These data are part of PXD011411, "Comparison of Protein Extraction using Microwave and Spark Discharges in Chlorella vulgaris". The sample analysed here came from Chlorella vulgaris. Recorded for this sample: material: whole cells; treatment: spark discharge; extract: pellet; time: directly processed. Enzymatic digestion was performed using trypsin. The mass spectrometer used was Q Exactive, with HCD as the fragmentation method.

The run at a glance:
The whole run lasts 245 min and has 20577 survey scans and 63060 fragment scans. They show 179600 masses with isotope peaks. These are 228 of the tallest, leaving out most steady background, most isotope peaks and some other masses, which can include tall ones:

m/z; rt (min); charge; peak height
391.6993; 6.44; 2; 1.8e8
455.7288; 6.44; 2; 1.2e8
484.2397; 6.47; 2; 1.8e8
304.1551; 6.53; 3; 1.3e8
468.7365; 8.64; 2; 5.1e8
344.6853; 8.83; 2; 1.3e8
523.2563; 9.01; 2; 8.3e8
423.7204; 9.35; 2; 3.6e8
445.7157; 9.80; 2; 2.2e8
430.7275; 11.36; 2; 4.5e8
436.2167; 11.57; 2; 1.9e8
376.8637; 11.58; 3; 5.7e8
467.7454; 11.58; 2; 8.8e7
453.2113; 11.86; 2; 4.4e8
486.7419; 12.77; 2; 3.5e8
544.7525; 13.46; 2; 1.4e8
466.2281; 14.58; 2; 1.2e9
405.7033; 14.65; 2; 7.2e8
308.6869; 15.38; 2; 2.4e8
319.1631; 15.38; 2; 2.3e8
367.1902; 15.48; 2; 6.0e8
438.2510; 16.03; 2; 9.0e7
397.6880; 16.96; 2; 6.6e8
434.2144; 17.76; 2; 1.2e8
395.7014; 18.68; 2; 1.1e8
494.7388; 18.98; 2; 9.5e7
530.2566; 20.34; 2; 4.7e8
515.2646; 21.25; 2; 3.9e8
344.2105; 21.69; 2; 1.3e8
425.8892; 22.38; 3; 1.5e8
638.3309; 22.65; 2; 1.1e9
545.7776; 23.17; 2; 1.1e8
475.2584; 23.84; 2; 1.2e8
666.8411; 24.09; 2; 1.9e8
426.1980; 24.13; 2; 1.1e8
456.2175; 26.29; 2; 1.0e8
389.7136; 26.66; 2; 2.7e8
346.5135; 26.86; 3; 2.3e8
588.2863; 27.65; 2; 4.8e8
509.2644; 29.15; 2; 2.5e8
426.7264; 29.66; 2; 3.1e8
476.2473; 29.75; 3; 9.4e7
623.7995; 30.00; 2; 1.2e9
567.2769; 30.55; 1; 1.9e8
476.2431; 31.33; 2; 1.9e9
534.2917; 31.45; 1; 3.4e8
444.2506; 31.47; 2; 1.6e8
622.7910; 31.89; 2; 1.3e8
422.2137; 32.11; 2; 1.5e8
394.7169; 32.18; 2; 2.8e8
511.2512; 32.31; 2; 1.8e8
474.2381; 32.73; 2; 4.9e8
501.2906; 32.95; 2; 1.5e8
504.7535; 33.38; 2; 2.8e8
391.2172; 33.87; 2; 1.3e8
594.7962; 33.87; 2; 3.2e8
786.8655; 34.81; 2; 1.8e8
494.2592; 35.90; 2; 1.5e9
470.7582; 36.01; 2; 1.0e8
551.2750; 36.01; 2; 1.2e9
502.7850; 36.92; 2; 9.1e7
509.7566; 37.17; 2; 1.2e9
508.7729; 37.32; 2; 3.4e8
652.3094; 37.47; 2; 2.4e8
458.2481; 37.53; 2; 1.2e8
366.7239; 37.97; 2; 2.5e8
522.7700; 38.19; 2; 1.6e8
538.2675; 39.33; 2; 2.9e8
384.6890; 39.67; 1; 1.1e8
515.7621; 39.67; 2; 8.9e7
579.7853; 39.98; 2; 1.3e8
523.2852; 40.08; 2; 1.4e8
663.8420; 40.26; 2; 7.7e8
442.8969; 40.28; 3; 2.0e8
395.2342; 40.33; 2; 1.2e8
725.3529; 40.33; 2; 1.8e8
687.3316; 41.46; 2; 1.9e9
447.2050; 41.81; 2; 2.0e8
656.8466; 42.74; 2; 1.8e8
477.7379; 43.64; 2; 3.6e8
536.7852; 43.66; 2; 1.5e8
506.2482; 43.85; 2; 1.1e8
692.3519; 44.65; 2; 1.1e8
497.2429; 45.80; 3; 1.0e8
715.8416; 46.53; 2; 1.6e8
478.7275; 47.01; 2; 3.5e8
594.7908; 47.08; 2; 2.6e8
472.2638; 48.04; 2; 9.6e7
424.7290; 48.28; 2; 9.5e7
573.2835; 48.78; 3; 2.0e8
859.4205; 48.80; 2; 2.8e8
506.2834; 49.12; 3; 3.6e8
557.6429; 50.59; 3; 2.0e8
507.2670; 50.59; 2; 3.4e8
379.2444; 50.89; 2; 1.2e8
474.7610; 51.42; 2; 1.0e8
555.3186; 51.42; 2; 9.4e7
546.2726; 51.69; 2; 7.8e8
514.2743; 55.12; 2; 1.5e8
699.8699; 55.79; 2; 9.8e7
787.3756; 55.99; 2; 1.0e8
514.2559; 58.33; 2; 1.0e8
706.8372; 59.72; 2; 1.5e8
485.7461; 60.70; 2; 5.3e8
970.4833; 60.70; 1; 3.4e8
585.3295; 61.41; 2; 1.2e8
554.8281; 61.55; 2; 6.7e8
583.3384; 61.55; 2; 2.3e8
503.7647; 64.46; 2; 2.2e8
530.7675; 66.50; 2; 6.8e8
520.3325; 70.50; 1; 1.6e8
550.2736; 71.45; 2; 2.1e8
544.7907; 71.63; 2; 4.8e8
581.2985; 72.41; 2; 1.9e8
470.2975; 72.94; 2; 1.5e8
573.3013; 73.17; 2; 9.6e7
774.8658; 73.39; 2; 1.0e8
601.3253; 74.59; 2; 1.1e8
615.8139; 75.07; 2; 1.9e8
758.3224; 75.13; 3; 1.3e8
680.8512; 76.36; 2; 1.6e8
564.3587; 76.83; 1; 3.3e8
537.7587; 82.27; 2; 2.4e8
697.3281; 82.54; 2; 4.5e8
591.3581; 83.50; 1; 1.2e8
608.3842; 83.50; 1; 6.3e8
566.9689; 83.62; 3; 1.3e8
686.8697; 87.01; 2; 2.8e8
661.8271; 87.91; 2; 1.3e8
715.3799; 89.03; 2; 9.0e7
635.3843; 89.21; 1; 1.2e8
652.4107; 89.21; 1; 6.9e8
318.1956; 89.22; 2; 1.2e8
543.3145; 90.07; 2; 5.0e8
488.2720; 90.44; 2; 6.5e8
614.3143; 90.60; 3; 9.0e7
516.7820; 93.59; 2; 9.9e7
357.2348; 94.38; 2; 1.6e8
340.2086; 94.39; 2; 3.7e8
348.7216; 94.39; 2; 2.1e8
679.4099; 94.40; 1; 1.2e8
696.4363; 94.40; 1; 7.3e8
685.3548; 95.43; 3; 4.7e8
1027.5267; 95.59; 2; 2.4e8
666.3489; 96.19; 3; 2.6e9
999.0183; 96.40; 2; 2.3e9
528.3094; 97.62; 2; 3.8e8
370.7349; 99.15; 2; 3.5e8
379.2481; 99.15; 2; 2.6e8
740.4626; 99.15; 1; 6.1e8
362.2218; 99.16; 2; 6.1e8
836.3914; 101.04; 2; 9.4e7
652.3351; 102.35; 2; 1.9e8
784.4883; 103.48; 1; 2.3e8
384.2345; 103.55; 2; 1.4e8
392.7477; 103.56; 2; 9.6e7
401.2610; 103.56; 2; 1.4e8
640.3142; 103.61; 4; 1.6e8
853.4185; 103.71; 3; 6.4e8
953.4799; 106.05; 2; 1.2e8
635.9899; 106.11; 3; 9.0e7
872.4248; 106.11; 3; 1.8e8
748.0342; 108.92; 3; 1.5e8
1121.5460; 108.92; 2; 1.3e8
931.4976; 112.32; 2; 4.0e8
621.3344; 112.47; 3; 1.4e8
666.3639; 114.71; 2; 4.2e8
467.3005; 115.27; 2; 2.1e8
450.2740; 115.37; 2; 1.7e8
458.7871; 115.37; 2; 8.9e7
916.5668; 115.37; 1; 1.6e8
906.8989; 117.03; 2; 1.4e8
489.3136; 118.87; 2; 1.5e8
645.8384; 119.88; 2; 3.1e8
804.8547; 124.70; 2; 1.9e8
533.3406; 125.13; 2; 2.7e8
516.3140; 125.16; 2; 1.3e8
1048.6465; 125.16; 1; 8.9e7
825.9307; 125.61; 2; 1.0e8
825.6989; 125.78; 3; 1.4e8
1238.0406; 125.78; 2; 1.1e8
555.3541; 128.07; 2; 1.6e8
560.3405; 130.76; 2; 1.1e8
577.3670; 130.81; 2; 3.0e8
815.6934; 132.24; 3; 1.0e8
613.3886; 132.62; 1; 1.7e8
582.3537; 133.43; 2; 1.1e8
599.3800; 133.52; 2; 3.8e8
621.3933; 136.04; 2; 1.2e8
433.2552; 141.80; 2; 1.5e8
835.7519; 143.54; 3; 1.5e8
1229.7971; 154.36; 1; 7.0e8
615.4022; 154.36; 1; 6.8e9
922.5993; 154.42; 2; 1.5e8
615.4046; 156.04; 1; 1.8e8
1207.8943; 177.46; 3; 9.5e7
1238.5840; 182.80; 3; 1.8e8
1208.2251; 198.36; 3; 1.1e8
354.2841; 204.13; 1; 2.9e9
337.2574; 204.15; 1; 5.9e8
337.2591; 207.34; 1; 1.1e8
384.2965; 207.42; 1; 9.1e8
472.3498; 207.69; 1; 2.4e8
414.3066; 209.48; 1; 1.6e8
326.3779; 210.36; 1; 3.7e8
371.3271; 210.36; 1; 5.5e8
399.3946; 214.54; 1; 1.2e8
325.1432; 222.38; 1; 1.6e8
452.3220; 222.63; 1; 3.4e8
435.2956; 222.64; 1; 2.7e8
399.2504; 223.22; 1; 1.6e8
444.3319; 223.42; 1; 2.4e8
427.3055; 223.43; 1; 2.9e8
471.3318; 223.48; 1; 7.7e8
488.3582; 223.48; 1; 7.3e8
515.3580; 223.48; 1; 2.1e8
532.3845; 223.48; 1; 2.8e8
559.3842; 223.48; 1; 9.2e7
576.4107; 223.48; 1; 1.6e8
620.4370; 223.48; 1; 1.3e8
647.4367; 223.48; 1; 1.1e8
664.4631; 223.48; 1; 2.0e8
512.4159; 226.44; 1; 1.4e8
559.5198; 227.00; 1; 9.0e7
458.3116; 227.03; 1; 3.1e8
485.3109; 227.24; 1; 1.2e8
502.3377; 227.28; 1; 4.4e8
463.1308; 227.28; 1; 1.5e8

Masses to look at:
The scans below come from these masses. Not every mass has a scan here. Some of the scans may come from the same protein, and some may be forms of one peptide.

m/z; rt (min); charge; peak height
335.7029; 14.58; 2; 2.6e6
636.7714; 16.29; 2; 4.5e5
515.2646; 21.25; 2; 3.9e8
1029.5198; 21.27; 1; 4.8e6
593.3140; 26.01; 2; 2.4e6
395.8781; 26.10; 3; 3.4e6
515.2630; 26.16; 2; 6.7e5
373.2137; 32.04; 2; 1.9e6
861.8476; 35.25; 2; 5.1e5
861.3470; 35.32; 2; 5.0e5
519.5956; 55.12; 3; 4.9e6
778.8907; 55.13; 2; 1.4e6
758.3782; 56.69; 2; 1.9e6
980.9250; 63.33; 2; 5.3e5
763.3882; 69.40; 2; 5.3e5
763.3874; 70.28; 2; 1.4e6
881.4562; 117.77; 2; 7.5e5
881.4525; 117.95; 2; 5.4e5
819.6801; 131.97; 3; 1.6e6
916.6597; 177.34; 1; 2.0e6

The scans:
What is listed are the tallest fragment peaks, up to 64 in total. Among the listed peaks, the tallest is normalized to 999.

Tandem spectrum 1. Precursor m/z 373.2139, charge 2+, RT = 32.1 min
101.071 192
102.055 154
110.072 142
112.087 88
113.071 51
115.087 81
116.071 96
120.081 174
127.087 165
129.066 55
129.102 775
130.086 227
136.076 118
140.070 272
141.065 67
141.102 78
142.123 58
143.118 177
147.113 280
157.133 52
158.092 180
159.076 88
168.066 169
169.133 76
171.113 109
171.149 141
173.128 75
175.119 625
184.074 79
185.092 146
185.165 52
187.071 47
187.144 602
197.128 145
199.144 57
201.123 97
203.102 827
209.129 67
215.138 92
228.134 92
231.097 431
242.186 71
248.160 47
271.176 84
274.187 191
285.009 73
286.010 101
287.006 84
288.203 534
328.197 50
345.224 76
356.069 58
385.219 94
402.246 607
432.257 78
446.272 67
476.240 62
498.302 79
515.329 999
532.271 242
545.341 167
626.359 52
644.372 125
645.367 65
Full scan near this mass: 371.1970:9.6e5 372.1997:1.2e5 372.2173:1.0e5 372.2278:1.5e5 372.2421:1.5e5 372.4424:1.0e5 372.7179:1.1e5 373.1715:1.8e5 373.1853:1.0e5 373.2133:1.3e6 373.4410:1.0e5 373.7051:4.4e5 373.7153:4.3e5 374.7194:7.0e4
Leading candidate: TELGGLR
Chance of being right: 0.99
Labelled peaks:
101.071 192 ?
102.055 154 imm(E)
110.072 142 ?
112.087 88 imm(R-NH3)
113.071 51 ?
115.087 81 ?
116.071 96 ?
120.081 174 ?
127.087 165 ?
129.066 55 ?
129.102 775 ?
130.086 227 ?
136.076 118 ?
140.070 272 ?
141.065 67 ?
141.102 78 ?
142.123 58 ?
143.118 177 int. LG-CO
147.113 280 ?
157.133 52 ?
158.092 180 y1-NH3
159.076 88 ?
168.066 169 ?
169.133 76 ?
171.113 109 int. LG
171.149 141 ?
173.128 75 ?
175.119 625 y1
184.074 79 ?
185.092 146 ?
185.165 52 ?
187.071 47 ?
187.144 602 ?
197.128 145 ?
199.144 57 ?
201.123 97 ?
203.102 827 a2
209.129 67 ?
215.138 92 ?
228.134 92 int. LGG
231.097 431 b2
242.186 71 ?
248.160 47 ?
271.176 84 y2-NH3
274.187 191 ?
285.009 73 ?
286.010 101 ?
287.006 84 ?
288.203 534 y2
328.197 50 y3-NH3
345.224 76 y3
356.069 58 ?
385.219 94 y4-NH3
402.246 607 y4
432.257 78 ?
446.272 67 ?
476.240 62 ?
498.302 79 y5-NH3
515.329 999 y5
532.271 242 ?
545.341 167 ?
626.359 52 y6-H2O
644.372 125 y6
645.367 65 ?

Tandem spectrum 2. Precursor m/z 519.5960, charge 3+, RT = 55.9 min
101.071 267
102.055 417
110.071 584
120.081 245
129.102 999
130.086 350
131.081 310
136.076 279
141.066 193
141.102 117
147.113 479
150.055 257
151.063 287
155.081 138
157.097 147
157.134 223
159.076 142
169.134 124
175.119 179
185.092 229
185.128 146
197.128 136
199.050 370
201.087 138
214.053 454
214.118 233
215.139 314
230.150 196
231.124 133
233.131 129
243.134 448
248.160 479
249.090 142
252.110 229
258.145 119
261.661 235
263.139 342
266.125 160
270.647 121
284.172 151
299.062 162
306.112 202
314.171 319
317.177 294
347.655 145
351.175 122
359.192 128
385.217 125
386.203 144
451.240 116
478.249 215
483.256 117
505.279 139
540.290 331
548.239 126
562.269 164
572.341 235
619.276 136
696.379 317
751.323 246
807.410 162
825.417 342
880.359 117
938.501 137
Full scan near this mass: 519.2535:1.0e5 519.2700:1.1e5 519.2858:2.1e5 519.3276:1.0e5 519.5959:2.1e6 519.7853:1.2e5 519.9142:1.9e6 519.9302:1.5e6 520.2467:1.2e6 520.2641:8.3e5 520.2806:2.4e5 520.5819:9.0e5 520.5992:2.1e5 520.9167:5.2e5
Leading candidate: [Carbamidomethyl]-TM[Oxidation]LEAIEGVHQQK
Chance of being right: 0.90
Labelled peaks:
101.071 267 imm(Q)
102.055 417 imm(E)
110.071 584 imm(H)
120.081 245 ?
129.102 999 y1-H2O
130.086 350 y1-NH3
131.081 310 a1
136.076 279 ?
141.066 193 ?
141.102 117 ?
147.113 479 y1
150.055 257 ?
151.063 287 ?
155.081 138 ?
157.097 147 ?
157.134 223 ?
159.076 142 b1
169.134 124 ?
175.119 179 ?
185.092 229 ?
185.128 146 ?
197.128 136 ?
199.050 370 ?
201.087 138 ?
214.053 454 ?
214.118 233 ?
215.139 314 ?
230.150 196 ?
231.124 133 ?
233.131 129 ?
243.134 448 ?
248.160 479 ?
249.090 142 ?
252.110 229 ?
258.145 119 y2-NH3
261.661 235 ?
263.139 342 ?
266.125 160 ?
270.647 121 y4++
284.172 151 ?
299.062 162 ?
306.112 202 b2
314.171 319 int. LEA
317.177 294 ?
347.655 145 ?
351.175 122 ?
359.192 128 ?
385.217 125 y3-H2O
386.203 144 y3-NH3
451.240 116 ?
478.249 215 ?
483.256 117 ?
505.279 139 y9++
540.290 331 y4
548.239 126 b4
562.269 164 ?
572.341 235 ?
619.276 136 b5
696.379 317 y6
751.323 246 ?
807.410 162 y7-H2O
825.417 342 y7
880.359 117 ?
938.501 137 y8

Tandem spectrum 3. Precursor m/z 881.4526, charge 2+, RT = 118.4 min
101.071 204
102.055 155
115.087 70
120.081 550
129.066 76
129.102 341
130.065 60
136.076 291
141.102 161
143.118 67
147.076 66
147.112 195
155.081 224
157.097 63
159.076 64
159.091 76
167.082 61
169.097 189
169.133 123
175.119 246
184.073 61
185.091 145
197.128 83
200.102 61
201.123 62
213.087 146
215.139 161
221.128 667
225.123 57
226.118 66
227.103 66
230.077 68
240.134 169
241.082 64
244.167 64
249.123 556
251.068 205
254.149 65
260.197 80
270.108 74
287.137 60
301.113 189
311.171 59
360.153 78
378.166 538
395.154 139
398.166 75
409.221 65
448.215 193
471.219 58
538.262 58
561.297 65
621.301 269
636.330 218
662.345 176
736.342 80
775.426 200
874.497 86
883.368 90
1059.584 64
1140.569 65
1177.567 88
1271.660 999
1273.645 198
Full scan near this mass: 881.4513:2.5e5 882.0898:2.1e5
Leading candidate: TFELPDGQVITIGSER
Chance of being right: 0.99
Labelled peaks:
101.071 204 imm(Q)
102.055 155 imm(E)
115.087 70 ?
120.081 550 imm(F)
129.066 76 ?
129.102 341 ?
130.065 60 ?
136.076 291 ?
141.102 161 ?
143.118 67 ?
147.076 66 ?
147.112 195 ?
155.081 224 ?
157.097 63 ?
159.076 64 ?
159.091 76 ?
167.082 61 ?
169.097 189 ?
169.133 123 ?
175.119 246 y1
184.073 61 ?
185.091 145 int. PD-CO
197.128 83 int. IT-H2O
200.102 61 ?
201.123 62 ?
213.087 146 int. PD
215.139 161 int. IT
221.128 667 a2
225.123 57 ?
226.118 66 ?
227.103 66 ?
230.077 68 ?
240.134 169 ?
241.082 64 ?
244.167 64 ?
249.123 556 b2
251.068 205 ?
254.149 65 ?
260.197 80 ?
270.108 74 int. PDG
287.137 60 y2-NH3
301.113 189 int. DGQ
311.171 59 ?
360.153 78 b3-H2O
378.166 538 b3
395.154 139 ?
398.166 75 int. PDGQ
409.221 65 ?
448.215 193 y4
471.219 58 ?
538.262 58 ?
561.297 65 y5
621.301 269 ?
636.330 218 y12++
662.345 176 y6
736.342 80 ?
775.426 200 y7
874.497 86 y8
883.368 90 ?
1059.584 64 y10
1140.569 65 ?
1177.567 88 ?
1271.660 999 y12
1273.645 198 ?

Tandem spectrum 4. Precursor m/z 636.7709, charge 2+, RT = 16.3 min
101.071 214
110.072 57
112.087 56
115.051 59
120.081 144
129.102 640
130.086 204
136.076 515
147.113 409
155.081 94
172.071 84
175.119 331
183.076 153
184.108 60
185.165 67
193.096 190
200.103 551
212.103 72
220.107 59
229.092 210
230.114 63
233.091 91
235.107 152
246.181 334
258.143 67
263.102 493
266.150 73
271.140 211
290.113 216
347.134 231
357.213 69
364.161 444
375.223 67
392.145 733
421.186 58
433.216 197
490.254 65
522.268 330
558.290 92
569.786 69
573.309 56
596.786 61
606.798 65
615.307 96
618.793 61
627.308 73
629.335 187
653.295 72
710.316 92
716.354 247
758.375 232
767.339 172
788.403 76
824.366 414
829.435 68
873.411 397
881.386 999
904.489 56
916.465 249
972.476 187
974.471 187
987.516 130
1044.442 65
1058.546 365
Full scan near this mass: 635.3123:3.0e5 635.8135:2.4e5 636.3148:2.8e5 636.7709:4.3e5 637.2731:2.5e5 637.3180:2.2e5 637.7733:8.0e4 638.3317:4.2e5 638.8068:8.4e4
Leading candidate: GGGGYGGGGGYGGGSR
Chance of being right: 0.99
Labelled peaks:
101.071 214 ?
110.072 57 ?
112.087 56 imm(R-NH3)
115.051 59 b2
120.081 144 ?
129.102 640 ?
130.086 204 ?
136.076 515 imm(Y)
147.113 409 ?
155.081 94 ?
172.071 84 b3
175.119 331 y1
183.076 153 ?
184.108 60 ?
185.165 67 ?
193.096 190 ?
200.103 551 ?
212.103 72 ?
220.107 59 ?
229.092 210 b4
230.114 63 ?
233.091 91 ?
235.107 152 ?
246.181 334 ?
258.143 67 ?
263.102 493 ?
266.150 73 ?
271.140 211 ?
290.113 216 ?
347.134 231 ?
357.213 69 ?
364.161 444 ?
375.223 67 ?
392.145 733 ?
421.186 58 ?
433.216 197 y5
490.254 65 ?
522.268 330 ?
558.290 92 ?
569.786 69 ?
573.309 56 ?
596.786 61 ?
606.798 65 ?
615.307 96 ?
618.793 61 ?
627.308 73 ?
629.335 187 ?
653.295 72 y7
710.316 92 y8
716.354 247 ?
758.375 232 ?
767.339 172 y9
788.403 76 ?
824.366 414 y10
829.435 68 ?
873.411 397 ?
881.386 999 y11
904.489 56 ?
916.465 249 ?
972.476 187 ?
974.471 187 ?
987.516 130 ?
1044.442 65 y12
1058.546 365 ?

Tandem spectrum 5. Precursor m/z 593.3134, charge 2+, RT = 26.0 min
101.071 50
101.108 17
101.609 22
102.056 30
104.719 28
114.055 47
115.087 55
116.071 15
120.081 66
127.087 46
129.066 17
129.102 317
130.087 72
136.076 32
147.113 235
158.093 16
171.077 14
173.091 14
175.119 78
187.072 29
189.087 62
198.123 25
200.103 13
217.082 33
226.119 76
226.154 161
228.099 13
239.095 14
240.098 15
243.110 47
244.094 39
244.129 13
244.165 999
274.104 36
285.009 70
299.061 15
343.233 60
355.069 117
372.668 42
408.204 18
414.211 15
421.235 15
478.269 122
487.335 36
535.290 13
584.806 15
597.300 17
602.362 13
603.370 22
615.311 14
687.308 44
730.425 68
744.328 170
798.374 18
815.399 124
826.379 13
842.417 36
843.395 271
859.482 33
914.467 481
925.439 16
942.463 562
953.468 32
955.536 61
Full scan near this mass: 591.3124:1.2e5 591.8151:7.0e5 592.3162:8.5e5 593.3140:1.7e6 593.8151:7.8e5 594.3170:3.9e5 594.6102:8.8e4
Leading candidate: REQSGEGVVPK
Chance of being right: 0.99
Labelled peaks:
101.071 50 imm(Q)
101.108 17 imm(K)
101.609 22 ?
102.056 30 imm(E)
104.719 28 ?
114.055 47 ?
115.087 55 ?
116.071 15 ?
120.081 66 ?
127.087 46 ?
129.066 17 ?
129.102 317 y1-H2O
130.087 72 y1-NH3
136.076 32 ?
147.113 235 y1
158.093 16 ?
171.077 14 ?
173.091 14 ?
175.119 78 ?
187.072 29 int. GE
189.087 62 ?
198.123 25 ?
200.103 13 ?
217.082 33 ?
226.119 76 ?
226.154 161 y2-H2O
228.099 13 ?
239.095 14 ?
240.098 15 ?
243.110 47 ?
244.094 39 int. GEG
244.129 13 ?
244.165 999 y2
274.104 36 int. SGE
285.009 70 ?
299.061 15 ?
343.233 60 y3
355.069 117 ?
372.668 42 b7++
408.204 18 ?
414.211 15 b3
421.235 15 ?
478.269 122 ?
487.335 36 ?
535.290 13 ?
584.806 15 prec-NH3++
597.300 17 ?
602.362 13 ?
603.370 22 ?
615.311 14 ?
687.308 44 b6
730.425 68 ?
744.328 170 b7
798.374 18 ?
815.399 124 a8
826.379 13 ?
842.417 36 ?
843.395 271 b8
859.482 33 ?
914.467 481 a9
925.439 16 b9-NH3
942.463 562 b9
953.468 32 ?
955.536 61 ?

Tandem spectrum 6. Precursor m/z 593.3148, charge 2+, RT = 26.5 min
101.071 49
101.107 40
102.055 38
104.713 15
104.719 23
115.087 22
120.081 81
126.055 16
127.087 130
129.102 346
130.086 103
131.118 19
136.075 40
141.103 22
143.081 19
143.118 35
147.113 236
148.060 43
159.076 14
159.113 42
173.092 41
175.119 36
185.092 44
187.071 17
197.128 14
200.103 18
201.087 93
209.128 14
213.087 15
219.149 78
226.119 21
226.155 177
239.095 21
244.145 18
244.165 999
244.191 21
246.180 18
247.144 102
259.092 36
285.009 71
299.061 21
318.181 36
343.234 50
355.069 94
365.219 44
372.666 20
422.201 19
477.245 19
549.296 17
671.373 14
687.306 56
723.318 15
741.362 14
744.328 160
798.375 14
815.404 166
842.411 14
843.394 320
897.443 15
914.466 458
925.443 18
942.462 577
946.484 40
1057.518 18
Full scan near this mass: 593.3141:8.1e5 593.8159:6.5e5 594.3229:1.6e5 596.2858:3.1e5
The same precursor as scan 5. The peaks in common include that scan's b6, b7, b7++, b8, b9, y1, y2 and y3.
Leading candidate: REQSGEGVVPK
Chance of being right: 0.98
Labelled peaks:
101.071 49 imm(Q)
101.107 40 imm(K)
102.055 38 imm(E)
104.713 15 ?
104.719 23 ?
115.087 22 ?
120.081 81 ?
126.055 16 ?
127.087 130 ?
129.102 346 y1-H2O
130.086 103 y1-NH3
131.118 19 ?
136.075 40 ?
141.103 22 ?
143.081 19 ?
143.118 35 ?
147.113 236 y1
148.060 43 ?
159.076 14 int. GE-CO
159.113 42 ?
173.092 41 ?
175.119 36 ?
185.092 44 ?
187.071 17 int. GE
197.128 14 int. VP
200.103 18 ?
201.087 93 ?
209.128 14 ?
213.087 15 ?
219.149 78 ?
226.119 21 ?
226.155 177 y2-H2O
239.095 21 ?
244.145 18 ?
244.165 999 y2
244.191 21 ?
246.180 18 ?
247.144 102 ?
259.092 36 ?
285.009 71 ?
299.061 21 ?
318.181 36 ?
343.234 50 y3
355.069 94 ?
365.219 44 ?
372.666 20 b7++
422.201 19 b8++
477.245 19 ?
549.296 17 ?
671.373 14 ?
687.306 56 b6
723.318 15 ?
741.362 14 ?
744.328 160 b7
798.375 14 ?
815.404 166 a8
842.411 14 ?
843.394 320 b8
897.443 15 ?
914.466 458 a9
925.443 18 b9-NH3
942.462 577 b9
946.484 40 ?
1057.518 18 ?

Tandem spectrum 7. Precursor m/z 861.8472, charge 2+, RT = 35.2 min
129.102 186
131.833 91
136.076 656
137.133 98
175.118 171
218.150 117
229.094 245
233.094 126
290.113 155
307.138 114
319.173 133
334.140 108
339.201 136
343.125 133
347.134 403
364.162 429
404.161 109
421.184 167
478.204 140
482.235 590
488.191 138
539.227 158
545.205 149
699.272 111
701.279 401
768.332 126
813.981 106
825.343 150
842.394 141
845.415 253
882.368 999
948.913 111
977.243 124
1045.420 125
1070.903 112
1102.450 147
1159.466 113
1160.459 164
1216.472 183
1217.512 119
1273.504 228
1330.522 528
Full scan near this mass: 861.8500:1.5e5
Leading candidate: GGGGYGGGGGYGGGGGDYGSR selected as M+1
Chance of being right: 0.99
Labelled peaks:
129.102 186 ?
131.833 91 ?
136.076 656 imm(Y)
137.133 98 ?
175.118 171 y1
218.150 117 ?
229.094 245 b4
233.094 126 ?
290.113 155 ?
307.138 114 ?
319.173 133 y3
334.140 108 ?
339.201 136 ?
343.125 133 ?
347.134 403 ?
364.162 429 ?
404.161 109 ?
421.184 167 ?
478.204 140 ?
482.235 590 y4
488.191 138 b7-H2O
539.227 158 ?
545.205 149 b8-H2O
699.272 111 ?
701.279 401 ?
768.332 126 y8
813.981 106 ?
825.343 150 y9
842.394 141 ?
845.415 253 ?
882.368 999 y10
948.913 111 ?
977.243 124 ?
1045.420 125 y11
1070.903 112 ?
1102.450 147 y12
1159.466 113 y13
1160.459 164 y13 isotope
1216.472 183 ?
1217.512 119 ?
1273.504 228 y15
1330.522 528 y16

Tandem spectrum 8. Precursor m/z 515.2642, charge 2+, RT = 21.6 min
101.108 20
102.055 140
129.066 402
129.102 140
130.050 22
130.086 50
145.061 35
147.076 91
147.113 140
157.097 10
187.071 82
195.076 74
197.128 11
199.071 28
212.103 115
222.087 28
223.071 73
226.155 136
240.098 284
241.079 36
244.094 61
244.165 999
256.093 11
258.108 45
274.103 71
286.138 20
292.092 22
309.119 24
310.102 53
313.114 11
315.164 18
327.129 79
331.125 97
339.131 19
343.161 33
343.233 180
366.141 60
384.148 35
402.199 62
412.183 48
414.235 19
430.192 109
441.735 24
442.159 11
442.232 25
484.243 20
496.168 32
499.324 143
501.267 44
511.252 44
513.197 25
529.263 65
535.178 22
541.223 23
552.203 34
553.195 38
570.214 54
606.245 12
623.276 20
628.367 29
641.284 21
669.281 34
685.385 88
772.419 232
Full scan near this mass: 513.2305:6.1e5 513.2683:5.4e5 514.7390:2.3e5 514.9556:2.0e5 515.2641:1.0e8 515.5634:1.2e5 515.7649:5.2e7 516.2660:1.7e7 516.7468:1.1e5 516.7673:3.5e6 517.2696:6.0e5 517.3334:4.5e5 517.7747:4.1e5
Relative to scan 5, the neutral mass is about 156.10 Da lighter. Shared peaks include scan 5's y1, y2 and y3. Moved by the same mass: that scan's b3 to 258.108 (b2 here).
Leading candidate: EQSGEGVVPK
Chance of being right: 0.99
Labelled peaks:
101.108 20 imm(K)
102.055 140 a1
129.066 402 ?
129.102 140 y1-H2O
130.050 22 ?
130.086 50 y1-NH3
145.061 35 int. SG
147.076 91 ?
147.113 140 y1
157.097 10 int. GV
187.071 82 int. GE
195.076 74 ?
197.128 11 int. VP
199.071 28 ?
212.103 115 ?
222.087 28 ?
223.071 73 ?
226.155 136 y2-H2O
240.098 284 b2-H2O
241.079 36 b2-NH3
244.094 61 int. GEG
244.165 999 y2
256.093 11 int. SGE-H2O
258.108 45 b2
274.103 71 int. SGE
286.138 20 int. EGV
292.092 22 ?
309.119 24 ?
310.102 53 ?
313.114 11 ?
315.164 18 ?
327.129 79 b3-H2O
331.125 97 int. SGEG
339.131 19 ?
343.161 33 int. GEGV
343.233 180 y3
366.141 60 ?
384.148 35 b4-H2O
402.199 62 ?
412.183 48 ?
414.235 19 ?
430.192 109 ?
441.735 24 y9-H2O++
442.159 11 ?
442.232 25 y9-NH3++
484.243 20 ?
496.168 32 ?
499.324 143 y5
501.267 44 ?
511.252 44 ?
513.197 25 b5-H2O
529.263 65 ?
535.178 22 ?
541.223 23 ?
552.203 34 ?
553.195 38 ?
570.214 54 b6-H2O
606.245 12 ?
623.276 20 ?
628.367 29 y6
641.284 21 ?
669.281 34 b7-H2O
685.385 88 y7
772.419 232 y8

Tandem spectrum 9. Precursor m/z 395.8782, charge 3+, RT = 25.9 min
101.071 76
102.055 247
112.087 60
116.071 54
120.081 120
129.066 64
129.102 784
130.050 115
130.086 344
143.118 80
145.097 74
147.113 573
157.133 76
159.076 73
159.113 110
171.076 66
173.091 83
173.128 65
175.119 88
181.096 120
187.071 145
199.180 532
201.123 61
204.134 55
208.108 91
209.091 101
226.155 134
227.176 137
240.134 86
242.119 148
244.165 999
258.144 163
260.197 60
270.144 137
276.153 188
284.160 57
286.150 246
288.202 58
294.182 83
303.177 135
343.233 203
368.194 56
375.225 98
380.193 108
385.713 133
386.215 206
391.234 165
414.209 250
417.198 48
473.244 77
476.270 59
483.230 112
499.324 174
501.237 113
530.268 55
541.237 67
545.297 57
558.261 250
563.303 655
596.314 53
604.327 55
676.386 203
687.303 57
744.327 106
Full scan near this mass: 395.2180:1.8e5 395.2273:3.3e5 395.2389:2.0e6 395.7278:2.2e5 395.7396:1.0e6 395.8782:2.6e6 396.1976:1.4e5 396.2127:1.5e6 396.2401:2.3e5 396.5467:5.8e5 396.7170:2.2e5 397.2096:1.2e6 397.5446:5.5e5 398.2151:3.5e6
The same neutral mass as scan 5, in a different charge state and at about the same time. Shared peaks include that scan's b3, b6, b7, y1, y2 and y3.
Leading candidate: REQSGEGVVPK
Chance of being right: 0.99
Labelled peaks:
101.071 76 imm(Q)
102.055 247 imm(E)
112.087 60 imm(R-NH3)
116.071 54 ?
120.081 120 ?
129.066 64 ?
129.102 784 y1-H2O
130.050 115 ?
130.086 344 y1-NH3
143.118 80 ?
145.097 74 ?
147.113 573 y1
157.133 76 ?
159.076 73 ?
159.113 110 ?
171.076 66 ?
173.091 83 ?
173.128 65 ?
175.119 88 ?
181.096 120 ?
187.071 145 ?
199.180 532 ?
201.123 61 ?
204.134 55 ?
208.108 91 ?
209.091 101 ?
226.155 134 y2-H2O
227.176 137 ?
240.134 86 ?
242.119 148 b4-H2O++
244.165 999 y2
258.144 163 y8+++
260.197 60 ?
270.144 137 ?
276.153 188 ?
284.160 57 ?
286.150 246 b2
288.202 58 ?
294.182 83 ?
303.177 135 ?
343.233 203 y3
368.194 56 ?
375.225 98 ?
380.193 108 ?
385.713 133 ?
386.215 206 a3
391.234 165 ?
414.209 250 b3
417.198 48 ?
473.244 77 a4
476.270 59 ?
483.230 112 b4-H2O
499.324 174 y5
501.237 113 b4
530.268 55 a5
541.237 67 b5-NH3
545.297 57 ?
558.261 250 b5
563.303 655 ?
596.314 53 ?
604.327 55 ?
676.386 203 ?
687.303 57 b6
744.327 106 b7

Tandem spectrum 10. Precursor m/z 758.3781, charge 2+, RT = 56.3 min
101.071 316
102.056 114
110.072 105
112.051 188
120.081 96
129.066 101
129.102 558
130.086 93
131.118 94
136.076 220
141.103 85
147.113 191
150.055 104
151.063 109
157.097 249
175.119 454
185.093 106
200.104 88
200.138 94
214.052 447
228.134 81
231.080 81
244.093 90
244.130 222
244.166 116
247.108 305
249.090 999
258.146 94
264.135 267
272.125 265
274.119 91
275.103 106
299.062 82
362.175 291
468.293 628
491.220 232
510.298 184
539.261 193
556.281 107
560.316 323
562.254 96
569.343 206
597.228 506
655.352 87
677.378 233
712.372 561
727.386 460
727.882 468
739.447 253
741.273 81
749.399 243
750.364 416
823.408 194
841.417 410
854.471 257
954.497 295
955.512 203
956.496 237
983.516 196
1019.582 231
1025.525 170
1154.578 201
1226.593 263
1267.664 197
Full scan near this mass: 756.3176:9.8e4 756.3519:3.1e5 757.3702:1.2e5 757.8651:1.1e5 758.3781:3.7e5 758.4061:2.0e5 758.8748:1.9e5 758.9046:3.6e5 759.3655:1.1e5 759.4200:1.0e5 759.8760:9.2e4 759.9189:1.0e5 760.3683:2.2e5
Leading candidate: TM[Oxidation]LEAIEGVH[Oxidation]QQK
Chance of being right: 0.75
Labelled peaks:
101.071 316 imm(Q)
102.056 114 imm(E)
110.072 105 imm(H)
112.051 188 ?
120.081 96 ?
129.066 101 ?
129.102 558 y1-H2O
130.086 93 y1-NH3
131.118 94 ?
136.076 220 ?
141.103 85 ?
147.113 191 y1
150.055 104 ?
151.063 109 ?
157.097 249 ?
175.119 454 ?
185.093 106 b2-CH4SO
200.104 88 ?
200.138 94 ?
214.052 447 ?
228.134 81 ?
231.080 81 b2-H2O
244.093 90 ?
244.130 222 ?
244.166 116 ?
247.108 305 ?
249.090 999 b2
258.146 94 y2-NH3
264.135 267 ?
272.125 265 ?
274.119 91 ?
275.103 106 ?
299.062 82 ?
362.175 291 b3
468.293 628 ?
491.220 232 b4
510.298 184 ?
539.261 193 y4-NH3
556.281 107 y4
560.316 323 ?
562.254 96 b5
569.343 206 ?
597.228 506 ?
655.352 87 y5
677.378 233 ?
712.372 561 y6
727.386 460 ?
727.882 468 ?
739.447 253 ?
741.273 81 ?
749.399 243 ?
750.364 416 ?
823.408 194 y7-H2O
841.417 410 y7
854.471 257 ?
954.497 295 y8
955.512 203 ?
956.496 237 ?
983.516 196 ?
1019.582 231 ?
1025.525 170 ?
1154.578 201 y10
1226.593 263 ?
1267.664 197 y11

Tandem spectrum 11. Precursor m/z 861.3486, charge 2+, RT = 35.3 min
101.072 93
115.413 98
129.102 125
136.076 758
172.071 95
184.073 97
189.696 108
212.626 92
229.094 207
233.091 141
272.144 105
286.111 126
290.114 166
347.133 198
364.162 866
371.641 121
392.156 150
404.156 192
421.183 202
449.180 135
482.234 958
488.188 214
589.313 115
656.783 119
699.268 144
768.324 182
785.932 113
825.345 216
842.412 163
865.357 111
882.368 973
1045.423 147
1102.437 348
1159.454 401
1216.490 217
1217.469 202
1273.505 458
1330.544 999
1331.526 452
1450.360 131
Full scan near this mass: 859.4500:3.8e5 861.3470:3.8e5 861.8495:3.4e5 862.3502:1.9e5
Leading candidate: GGGGYGGGGGYGGGGGDYGSR
Chance of being right: 0.99
Labelled peaks:
101.072 93 ?
115.413 98 ?
129.102 125 ?
136.076 758 imm(Y)
172.071 95 b3
184.073 97 ?
189.696 108 ?
212.626 92 ?
229.094 207 b4
233.091 141 ?
272.144 105 ?
286.111 126 ?
290.114 166 ?
347.133 198 ?
364.162 866 a5
371.641 121 ?
392.156 150 b5
404.156 192 ?
421.183 202 a6
449.180 135 b6
482.234 958 y4
488.188 214 b7-H2O
589.313 115 ?
656.783 119 ?
699.268 144 ?
768.324 182 y8
785.932 113 ?
825.345 216 y9
842.412 163 ?
865.357 111 y10-NH3
882.368 973 y10
1045.423 147 y11
1102.437 348 y12
1159.454 401 y13
1216.490 217 y14
1217.469 202 ?
1273.505 458 y15
1330.544 999 y16
1331.526 452 ?
1450.360 131 ?

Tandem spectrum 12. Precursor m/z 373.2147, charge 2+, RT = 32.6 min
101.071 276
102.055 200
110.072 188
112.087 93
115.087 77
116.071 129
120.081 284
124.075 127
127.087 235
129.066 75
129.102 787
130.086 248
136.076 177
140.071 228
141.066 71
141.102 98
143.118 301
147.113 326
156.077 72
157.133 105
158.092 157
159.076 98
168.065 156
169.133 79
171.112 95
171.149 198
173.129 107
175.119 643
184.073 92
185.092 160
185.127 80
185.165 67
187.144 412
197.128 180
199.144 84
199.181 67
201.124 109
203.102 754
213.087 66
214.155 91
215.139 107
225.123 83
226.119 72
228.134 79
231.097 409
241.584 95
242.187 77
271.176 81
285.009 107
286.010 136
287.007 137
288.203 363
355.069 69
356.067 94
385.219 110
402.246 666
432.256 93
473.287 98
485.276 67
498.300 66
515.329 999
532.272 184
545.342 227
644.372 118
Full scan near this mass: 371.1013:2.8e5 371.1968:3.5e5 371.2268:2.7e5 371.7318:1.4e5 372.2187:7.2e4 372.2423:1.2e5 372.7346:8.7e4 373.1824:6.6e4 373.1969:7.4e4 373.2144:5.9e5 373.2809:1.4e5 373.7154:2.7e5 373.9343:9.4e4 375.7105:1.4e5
Same precursor as scan 1. Shared peaks include that scan's b2, y1, y2, y4, y5 and y6.
Leading candidate: TELGGLR
Chance of being right: 0.98
Labelled peaks:
101.071 276 ?
102.055 200 imm(E)
110.072 188 ?
112.087 93 imm(R-NH3)
115.087 77 ?
116.071 129 ?
120.081 284 ?
124.075 127 ?
127.087 235 ?
129.066 75 ?
129.102 787 ?
130.086 248 ?
136.076 177 ?
140.071 228 ?
141.066 71 ?
141.102 98 ?
143.118 301 ?
147.113 326 ?
156.077 72 ?
157.133 105 ?
158.092 157 y1-NH3
159.076 98 ?
168.065 156 ?
169.133 79 ?
171.112 95 ?
171.149 198 ?
173.129 107 ?
175.119 643 y1
184.073 92 ?
185.092 160 ?
185.127 80 ?
185.165 67 ?
187.144 412 ?
197.128 180 ?
199.144 84 ?
199.181 67 ?
201.124 109 ?
203.102 754 a2
213.087 66 b2-H2O
214.155 91 ?
215.139 107 ?
225.123 83 ?
226.119 72 ?
228.134 79 int. LGG
231.097 409 b2
241.584 95 ?
242.187 77 ?
271.176 81 y2-NH3
285.009 107 ?
286.010 136 ?
287.007 137 ?
288.203 363 y2
355.069 69 ?
356.067 94 ?
385.219 110 y4-NH3
402.246 666 y4
432.256 93 ?
473.287 98 ?
485.276 67 ?
498.300 66 y5-NH3
515.329 999 y5
532.272 184 ?
545.342 227 ?
644.372 118 y6

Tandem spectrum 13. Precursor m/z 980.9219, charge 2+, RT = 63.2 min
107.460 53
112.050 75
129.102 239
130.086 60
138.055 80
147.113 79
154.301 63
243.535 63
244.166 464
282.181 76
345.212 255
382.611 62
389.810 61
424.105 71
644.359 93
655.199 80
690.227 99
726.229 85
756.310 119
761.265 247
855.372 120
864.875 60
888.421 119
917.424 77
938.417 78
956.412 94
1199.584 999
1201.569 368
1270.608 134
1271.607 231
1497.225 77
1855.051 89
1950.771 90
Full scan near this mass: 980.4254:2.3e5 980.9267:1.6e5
Leading candidate: SDDGGSGNAPDVEDAEVTPK selected as M+1
Chance of being right: 0.90
Labelled peaks:
107.460 53 ?
112.050 75 ?
129.102 239 y1-H2O
130.086 60 y1-NH3
138.055 80 ?
147.113 79 y1
154.301 63 ?
243.535 63 ?
244.166 464 y2
282.181 76 ?
345.212 255 y3
382.611 62 ?
389.810 61 ?
424.105 71 ?
644.359 93 y6
655.199 80 ?
690.227 99 b8
726.229 85 ?
756.310 119 ?
761.265 247 b9
855.372 120 ?
864.875 60 ?
888.421 119 y8
917.424 77 ?
938.417 78 ?
956.412 94 ?
1199.584 999 y11
1201.569 368 ?
1270.608 134 y12
1271.607 231 y12 isotope
1497.225 77 ?
1855.051 89 ?
1950.771 90 ?

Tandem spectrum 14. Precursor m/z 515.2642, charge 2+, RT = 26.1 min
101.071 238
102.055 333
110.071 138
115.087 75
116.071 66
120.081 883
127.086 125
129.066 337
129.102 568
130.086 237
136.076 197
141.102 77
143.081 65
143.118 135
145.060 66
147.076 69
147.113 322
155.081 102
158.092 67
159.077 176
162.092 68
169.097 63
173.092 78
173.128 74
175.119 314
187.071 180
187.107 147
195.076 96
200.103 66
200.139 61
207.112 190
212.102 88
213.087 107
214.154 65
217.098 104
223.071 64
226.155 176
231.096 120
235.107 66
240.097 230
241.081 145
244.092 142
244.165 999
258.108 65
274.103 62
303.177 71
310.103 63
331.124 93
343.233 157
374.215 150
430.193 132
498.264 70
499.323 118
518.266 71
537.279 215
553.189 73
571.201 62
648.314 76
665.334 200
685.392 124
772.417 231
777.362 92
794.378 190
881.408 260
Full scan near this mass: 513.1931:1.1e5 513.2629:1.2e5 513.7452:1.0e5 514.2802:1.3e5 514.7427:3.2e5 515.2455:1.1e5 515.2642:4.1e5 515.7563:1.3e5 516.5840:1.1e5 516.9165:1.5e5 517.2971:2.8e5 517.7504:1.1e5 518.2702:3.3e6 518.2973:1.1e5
The same precursor as scan 8, but 4 min later. The peaks in common include that scan's b2, y1, y2, y3, y5, y7 and y8.
Leading candidate: EQSGEGVVPK
Chance of being right: 0.99
Labelled peaks:
101.071 238 imm(Q)
102.055 333 a1
110.071 138 ?
115.087 75 ?
116.071 66 ?
120.081 883 ?
127.086 125 ?
129.066 337 ?
129.102 568 y1-H2O
130.086 237 y1-NH3
136.076 197 ?
141.102 77 ?
143.081 65 ?
143.118 135 ?
145.060 66 ?
147.076 69 ?
147.113 322 y1
155.081 102 ?
158.092 67 ?
159.077 176 ?
162.092 68 ?
169.097 63 ?
173.092 78 ?
173.128 74 ?
175.119 314 ?
187.071 180 ?
187.107 147 ?
195.076 96 ?
200.103 66 ?
200.139 61 ?
207.112 190 ?
212.102 88 ?
213.087 107 ?
214.154 65 ?
217.098 104 ?
223.071 64 ?
226.155 176 y2-H2O
231.096 120 ?
235.107 66 ?
240.097 230 b2-H2O
241.081 145 b2-NH3
244.092 142 int. GEG
244.165 999 y2
258.108 65 b2
274.103 62 int. SGE
303.177 71 ?
310.103 63 ?
331.124 93 int. SGEG
343.233 157 y3
374.215 150 ?
430.193 132 ?
498.264 70 ?
499.323 118 y5
518.266 71 ?
537.279 215 ?
553.189 73 ?
571.201 62 b6-NH3
648.314 76 ?
665.334 200 ?
685.392 124 y7
772.417 231 y8
777.362 92 ?
794.378 190 ?
881.408 260 ?

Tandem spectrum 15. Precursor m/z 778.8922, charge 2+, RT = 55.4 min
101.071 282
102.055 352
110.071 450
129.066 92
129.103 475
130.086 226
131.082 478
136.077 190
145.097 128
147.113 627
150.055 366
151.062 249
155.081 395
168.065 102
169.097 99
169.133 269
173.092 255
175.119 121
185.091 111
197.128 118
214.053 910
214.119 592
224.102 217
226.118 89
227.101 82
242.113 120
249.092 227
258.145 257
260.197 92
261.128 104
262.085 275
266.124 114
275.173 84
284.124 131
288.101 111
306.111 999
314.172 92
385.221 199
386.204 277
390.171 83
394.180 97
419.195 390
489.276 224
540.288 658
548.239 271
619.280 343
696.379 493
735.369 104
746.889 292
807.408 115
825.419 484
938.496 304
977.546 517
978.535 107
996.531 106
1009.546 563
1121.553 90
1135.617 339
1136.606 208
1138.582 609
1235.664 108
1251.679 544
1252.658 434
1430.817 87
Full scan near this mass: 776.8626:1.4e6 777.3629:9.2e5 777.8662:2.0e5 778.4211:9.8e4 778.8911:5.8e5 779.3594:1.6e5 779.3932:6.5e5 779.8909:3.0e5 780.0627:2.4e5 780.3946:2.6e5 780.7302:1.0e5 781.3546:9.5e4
The same neutral mass as scan 2, at another charge and at about the same time. Shared peaks include that scan's b2, b4, b5, y1, y4, y6, y7 and y8.
Leading candidate: [Carbamidomethyl]-TM[Oxidation]LEAIEGVHQQK
Chance of being right: 0.90
Labelled peaks:
101.071 282 imm(Q)
102.055 352 imm(E)
110.071 450 imm(H)
129.066 92 ?
129.103 475 y1-H2O
130.086 226 y1-NH3
131.082 478 a1
136.077 190 ?
145.097 128 ?
147.113 627 y1
150.055 366 ?
151.062 249 ?
155.081 395 ?
168.065 102 ?
169.097 99 ?
169.133 269 ?
173.092 255 ?
175.119 121 ?
185.091 111 ?
197.128 118 ?
214.053 910 ?
214.119 592 ?
224.102 217 ?
226.118 89 ?
227.101 82 ?
242.113 120 b2-CH4SO
249.092 227 ?
258.145 257 y2-NH3
260.197 92 ?
261.128 104 int. M[Oxidation]L
262.085 275 ?
266.124 114 int. HQ
275.173 84 y2
284.124 131 ?
288.101 111 b2-H2O
306.111 999 b2
314.172 92 int. LEA
385.221 199 y3-H2O
386.204 277 y3-NH3
390.171 83 int. M[Oxidation]LE
394.180 97 int. HQQ
419.195 390 b3
489.276 224 ?
540.288 658 y4
548.239 271 b4
619.280 343 b5
696.379 493 y6
735.369 104 ?
746.889 292 prec-CH4SO++
807.408 115 y7-H2O
825.419 484 y7
938.496 304 y8
977.546 517 ?
978.535 107 ?
996.531 106 ?
1009.546 563 y9
1121.553 90 y10-NH3
1135.617 339 ?
1136.606 208 ?
1138.582 609 y10
1235.664 108 ?
1251.679 544 y11
1252.658 434 ?
1430.817 87 ?

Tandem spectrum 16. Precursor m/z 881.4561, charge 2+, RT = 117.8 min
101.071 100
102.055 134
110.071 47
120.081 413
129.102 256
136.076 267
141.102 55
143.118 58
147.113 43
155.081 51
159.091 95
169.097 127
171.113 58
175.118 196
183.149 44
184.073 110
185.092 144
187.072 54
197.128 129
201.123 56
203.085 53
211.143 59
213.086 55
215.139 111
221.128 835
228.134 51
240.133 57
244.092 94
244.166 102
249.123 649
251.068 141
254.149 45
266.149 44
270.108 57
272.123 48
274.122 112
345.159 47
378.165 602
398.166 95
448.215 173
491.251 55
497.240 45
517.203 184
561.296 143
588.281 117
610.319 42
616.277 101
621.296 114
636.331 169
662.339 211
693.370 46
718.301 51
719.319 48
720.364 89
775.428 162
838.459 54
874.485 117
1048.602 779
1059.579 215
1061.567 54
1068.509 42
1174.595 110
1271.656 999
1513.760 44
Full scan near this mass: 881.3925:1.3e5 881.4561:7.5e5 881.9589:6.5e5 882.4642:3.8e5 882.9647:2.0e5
The same precursor as scan 3. The peaks in common include that scan's y4, y5, y6, y7, y8, y10, y12 and y12++.
Leading candidate: TFELPDGQVITIGSER
Chance of being right: 0.99
Labelled peaks:
101.071 100 imm(Q)
102.055 134 imm(E)
110.071 47 ?
120.081 413 imm(F)
129.102 256 ?
136.076 267 ?
141.102 55 ?
143.118 58 int. IG-CO
147.113 43 ?
155.081 51 ?
159.091 95 ?
169.097 127 ?
171.113 58 int. IG
175.118 196 y1
183.149 44 int. LP-CO
184.073 110 ?
185.092 144 int. PD-CO
187.072 54 ?
197.128 129 int. IT-H2O
201.123 56 ?
203.085 53 ?
211.143 59 int. LP
213.086 55 int. PD
215.139 111 int. IT
221.128 835 a2
228.134 51 int. QV
240.133 57 ?
244.092 94 ?
244.166 102 ?
249.123 649 b2
251.068 141 ?
254.149 45 ?
266.149 44 ?
270.108 57 int. PDG
272.123 48 ?
274.122 112 ?
345.159 47 ?
378.165 602 b3
398.166 95 int. PDGQ
448.215 173 y4
491.251 55 b4
497.240 45 ?
517.203 184 ?
561.296 143 y5
588.281 117 ?
610.319 42 int. PDGQVI
616.277 101 ?
621.296 114 ?
636.331 169 y12++
662.339 211 y6
693.370 46 ?
718.301 51 ?
719.319 48 ?
720.364 89 ?
775.428 162 y7
838.459 54 ?
874.485 117 y8
1048.602 779 ?
1059.579 215 y10
1061.567 54 ?
1068.509 42 ?
1174.595 110 y11
1271.656 999 y12
1513.760 44 y14

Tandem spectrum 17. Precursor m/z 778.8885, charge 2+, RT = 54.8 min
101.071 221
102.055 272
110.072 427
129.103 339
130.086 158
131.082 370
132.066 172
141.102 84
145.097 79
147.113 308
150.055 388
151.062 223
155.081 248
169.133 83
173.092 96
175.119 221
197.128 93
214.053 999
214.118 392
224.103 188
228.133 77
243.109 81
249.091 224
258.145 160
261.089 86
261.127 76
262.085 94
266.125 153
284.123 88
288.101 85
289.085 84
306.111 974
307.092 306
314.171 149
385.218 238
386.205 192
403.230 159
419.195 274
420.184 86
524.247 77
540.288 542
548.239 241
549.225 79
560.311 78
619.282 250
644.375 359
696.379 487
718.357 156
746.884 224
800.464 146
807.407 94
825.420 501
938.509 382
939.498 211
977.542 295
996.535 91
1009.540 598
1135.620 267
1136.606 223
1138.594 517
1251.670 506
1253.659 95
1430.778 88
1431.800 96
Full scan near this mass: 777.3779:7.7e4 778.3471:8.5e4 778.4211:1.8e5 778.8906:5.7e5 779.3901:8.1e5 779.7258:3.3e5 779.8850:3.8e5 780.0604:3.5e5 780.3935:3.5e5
The same neutral mass as scan 2, at another charge. Recurring here: that scan's b2, b4, y1, y4, y6, y7 and y8.
Leading candidate: [Carbamidomethyl]-TM[Oxidation]LEAIEGVHQQK
Chance of being right: 0.85
Labelled peaks:
101.071 221 imm(Q)
102.055 272 imm(E)
110.072 427 imm(H)
129.103 339 y1-H2O
130.086 158 y1-NH3
131.082 370 a1
132.066 172 ?
141.102 84 ?
145.097 79 ?
147.113 308 y1
150.055 388 ?
151.062 223 ?
155.081 248 ?
169.133 83 ?
173.092 96 ?
175.119 221 ?
197.128 93 ?
214.053 999 ?
214.118 392 ?
224.103 188 ?
228.133 77 ?
243.109 81 ?
249.091 224 ?
258.145 160 y2-NH3
261.089 86 ?
261.127 76 int. M[Oxidation]L
262.085 94 ?
266.125 153 int. HQ
284.123 88 ?
288.101 85 b2-H2O
289.085 84 ?
306.111 974 b2
307.092 306 ?
314.171 149 int. LEA
385.218 238 y3-H2O
386.205 192 y3-NH3
403.230 159 y3
419.195 274 b3
420.184 86 ?
524.247 77 ?
540.288 542 y4
548.239 241 b4
549.225 79 ?
560.311 78 ?
619.282 250 ?
644.375 359 ?
696.379 487 y6
718.357 156 ?
746.884 224 ?
800.464 146 ?
807.407 94 y7-H2O
825.420 501 y7
938.509 382 y8
939.498 211 ?
977.542 295 ?
996.535 91 ?
1009.540 598 y9
1135.620 267 ?
1136.606 223 ?
1138.594 517 y10
1251.670 506 y11
1253.659 95 ?
1430.778 88 ?
1431.800 96 ?

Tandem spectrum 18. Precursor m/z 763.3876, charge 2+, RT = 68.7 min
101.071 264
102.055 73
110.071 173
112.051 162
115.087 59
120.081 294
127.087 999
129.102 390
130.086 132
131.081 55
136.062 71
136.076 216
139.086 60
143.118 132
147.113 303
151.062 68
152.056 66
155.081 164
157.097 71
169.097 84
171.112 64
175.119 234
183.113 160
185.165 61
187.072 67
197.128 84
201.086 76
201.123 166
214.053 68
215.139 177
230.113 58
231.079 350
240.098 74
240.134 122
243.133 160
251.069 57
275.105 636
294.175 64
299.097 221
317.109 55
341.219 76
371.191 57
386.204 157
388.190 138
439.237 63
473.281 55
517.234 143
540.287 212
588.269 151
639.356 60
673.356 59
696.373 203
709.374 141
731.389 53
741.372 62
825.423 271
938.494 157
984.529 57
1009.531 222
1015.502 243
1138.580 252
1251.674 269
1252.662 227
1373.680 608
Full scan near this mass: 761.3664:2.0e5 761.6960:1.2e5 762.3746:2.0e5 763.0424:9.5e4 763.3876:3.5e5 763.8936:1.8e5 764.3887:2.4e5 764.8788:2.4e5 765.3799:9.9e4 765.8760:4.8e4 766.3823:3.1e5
Relative to scan 17, this peptide measures about 31.00 Da lighter. The peaks in common include scan 17's y1, y4, y6, y7, y8, y9, y10 and y11. Shifted by that mass: scan 17's b2 to 275.105, b3 to 388.190, b4 to 517.234.
Leading candidate: [Delta:H(2)C(2)]-TM[Oxidation]LEAIEGVHQQK
Chance of being right: 0.85
Labelled peaks:
101.071 264 imm(Q)
102.055 73 imm(E)
110.071 173 imm(H)
112.051 162 ?
115.087 59 ?
120.081 294 ?
127.087 999 ?
129.102 390 y1-H2O
130.086 132 y1-NH3
131.081 55 ?
136.062 71 ?
136.076 216 ?
139.086 60 ?
143.118 132 ?
147.113 303 y1
151.062 68 ?
152.056 66 ?
155.081 164 ?
157.097 71 ?
169.097 84 ?
171.112 64 ?
175.119 234 ?
183.113 160 ?
185.165 61 ?
187.072 67 ?
197.128 84 ?
201.086 76 ?
201.123 166 ?
214.053 68 ?
215.139 177 ?
230.113 58 ?
231.079 350 ?
240.098 74 ?
240.134 122 ?
243.133 160 ?
251.069 57 ?
275.105 636 b2
294.175 64 ?
299.097 221 ?
317.109 55 ?
341.219 76 ?
371.191 57 int. AIEG
386.204 157 y3-NH3
388.190 138 b3
439.237 63 ?
473.281 55 ?
517.234 143 b4
540.287 212 y4
588.269 151 b5
639.356 60 y5
673.356 59 ?
696.373 203 y6
709.374 141 ?
731.389 53 prec-CH4SO++
741.372 62 ?
825.423 271 y7
938.494 157 y8
984.529 57 ?
1009.531 222 y9
1015.502 243 ?
1138.580 252 y10
1251.674 269 y11
1252.662 227 ?
1373.680 608 ?

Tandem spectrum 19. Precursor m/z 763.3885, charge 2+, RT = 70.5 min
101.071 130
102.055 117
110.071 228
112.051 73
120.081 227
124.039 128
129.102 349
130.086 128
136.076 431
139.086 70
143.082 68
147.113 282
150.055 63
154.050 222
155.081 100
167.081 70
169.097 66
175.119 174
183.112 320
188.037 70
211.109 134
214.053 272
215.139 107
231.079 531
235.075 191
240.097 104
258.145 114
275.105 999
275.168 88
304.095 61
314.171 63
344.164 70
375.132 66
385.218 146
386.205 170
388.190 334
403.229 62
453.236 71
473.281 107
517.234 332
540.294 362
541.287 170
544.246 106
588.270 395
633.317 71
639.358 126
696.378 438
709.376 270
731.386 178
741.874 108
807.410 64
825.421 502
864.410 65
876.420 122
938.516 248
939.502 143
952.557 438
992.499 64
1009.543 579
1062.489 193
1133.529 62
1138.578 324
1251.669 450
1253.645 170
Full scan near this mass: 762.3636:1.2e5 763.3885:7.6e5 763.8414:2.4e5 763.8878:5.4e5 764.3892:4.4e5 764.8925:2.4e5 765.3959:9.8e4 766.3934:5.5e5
Same precursor as scan 18, but 2 min later. Recurring here: that scan's y1, y4, y5, y6, y7, y9, y10 and y11.
Leading candidate: [Delta:H(2)C(2)]-TM[Oxidation]LEAIEGVHQQK
Chance of being right: 0.90
Labelled peaks:
101.071 130 imm(Q)
102.055 117 imm(E)
110.071 228 imm(H)
112.051 73 ?
120.081 227 ?
124.039 128 ?
129.102 349 y1-H2O
130.086 128 y1-NH3
136.076 431 ?
139.086 70 ?
143.082 68 ?
147.113 282 y1
150.055 63 ?
154.050 222 ?
155.081 100 ?
167.081 70 ?
169.097 66 ?
175.119 174 ?
183.112 320 ?
188.037 70 ?
211.109 134 b2-CH4SO
214.053 272 ?
215.139 107 ?
231.079 531 ?
235.075 191 ?
240.097 104 ?
258.145 114 y2-NH3
275.105 999 b2
275.168 88 y2
304.095 61 ?
314.171 63 int. LEA
344.164 70 ?
375.132 66 ?
385.218 146 y3-H2O
386.205 170 y3-NH3
388.190 334 b3
403.229 62 y3
453.236 71 b4-CH4SO
473.281 107 ?
517.234 332 b4
540.294 362 y4
541.287 170 ?
544.246 106 ?
588.270 395 b5
633.317 71 ?
639.358 126 y5
696.378 438 y6
709.376 270 ?
731.386 178 prec-CH4SO++
741.874 108 ?
807.410 64 y7-H2O
825.421 502 y7
864.410 65 ?
876.420 122 ?
938.516 248 ?
939.502 143 ?
952.557 438 ?
992.499 64 ?
1009.543 579 y9
1062.489 193 ?
1133.529 62 ?
1138.578 324 y10
1251.669 450 y11
1253.645 170 ?

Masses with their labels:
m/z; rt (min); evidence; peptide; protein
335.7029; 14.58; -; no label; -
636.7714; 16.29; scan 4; GGGGYGGGGGYGGGSR; RNA helicase (A0A9D4TPS0)
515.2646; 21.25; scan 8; EQSGEGVVPK; Uncharacterized protein (A0A9D4YXY1)
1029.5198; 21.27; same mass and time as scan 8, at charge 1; EQSGEGVVPK; Uncharacterized protein (A0A9D4YXY1)
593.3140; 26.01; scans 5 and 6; REQSGEGVVPK; Uncharacterized protein (A0A9D4YXY1)
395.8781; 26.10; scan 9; REQSGEGVVPK; Uncharacterized protein (A0A9D4YXY1)
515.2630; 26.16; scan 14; EQSGEGVVPK; Uncharacterized protein (A0A9D4YXY1)
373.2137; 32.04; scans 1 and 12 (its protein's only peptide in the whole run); TELGGLR; 60S ribosomal protein L35 (A0A9D4TXF2) (rests on one peptide)
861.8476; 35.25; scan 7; GGGGYGGGGGYGGGGGDYGSR selected as M+1; RNA helicase (A0A9D4TPS0)
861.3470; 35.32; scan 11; GGGGYGGGGGYGGGGGDYGSR; RNA helicase (A0A9D4TPS0)
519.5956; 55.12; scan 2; [Carbamidomethyl]-TM[Oxidation]LEAIEGVHQQK; Uncharacterized protein (A0A9D4YXY1)
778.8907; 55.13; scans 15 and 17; [Carbamidomethyl]-TM[Oxidation]LEAIEGVHQQK; Uncharacterized protein (A0A9D4YXY1)
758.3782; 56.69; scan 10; TM[Oxidation]LEAIEGVH[Oxidation]QQK (uncertain); Uncharacterized protein (A0A9D4YXY1), if the peptide is right
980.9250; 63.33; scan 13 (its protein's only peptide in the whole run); SDDGGSGNAPDVEDAEVTPK selected as M+1; AAA+ ATPase domain-containing protein (A0A9D4Z0M4) (rests on one peptide)
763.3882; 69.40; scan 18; [Delta:H(2)C(2)]-TM[Oxidation]LEAIEGVHQQK; Uncharacterized protein (A0A9D4YXY1)
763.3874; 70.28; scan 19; [Delta:H(2)C(2)]-TM[Oxidation]LEAIEGVHQQK; Uncharacterized protein (A0A9D4YXY1)
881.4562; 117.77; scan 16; TFELPDGQVITIGSER; Actin (A0A9D4Z0K9)
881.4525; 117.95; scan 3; TFELPDGQVITIGSER; Actin (A0A9D4Z0K9)
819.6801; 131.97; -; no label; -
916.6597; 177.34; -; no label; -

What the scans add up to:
- Scans 2, 5, 6, 8, 9, 14, 15, 17, 18 and 19: 3 peptides of Uncharacterized protein (D9Q98_003956, A0A9D4YXY1). These scans cover residues 109-132 of its 138 residues. Scan 10 may belong here too.
- Scans 4, 7 and 11: 2 peptides of RNA helicase (D9Q98_004390, A0A9D4TPS0). These scans cover residues 56-76 and 97-112 of its 669 residues.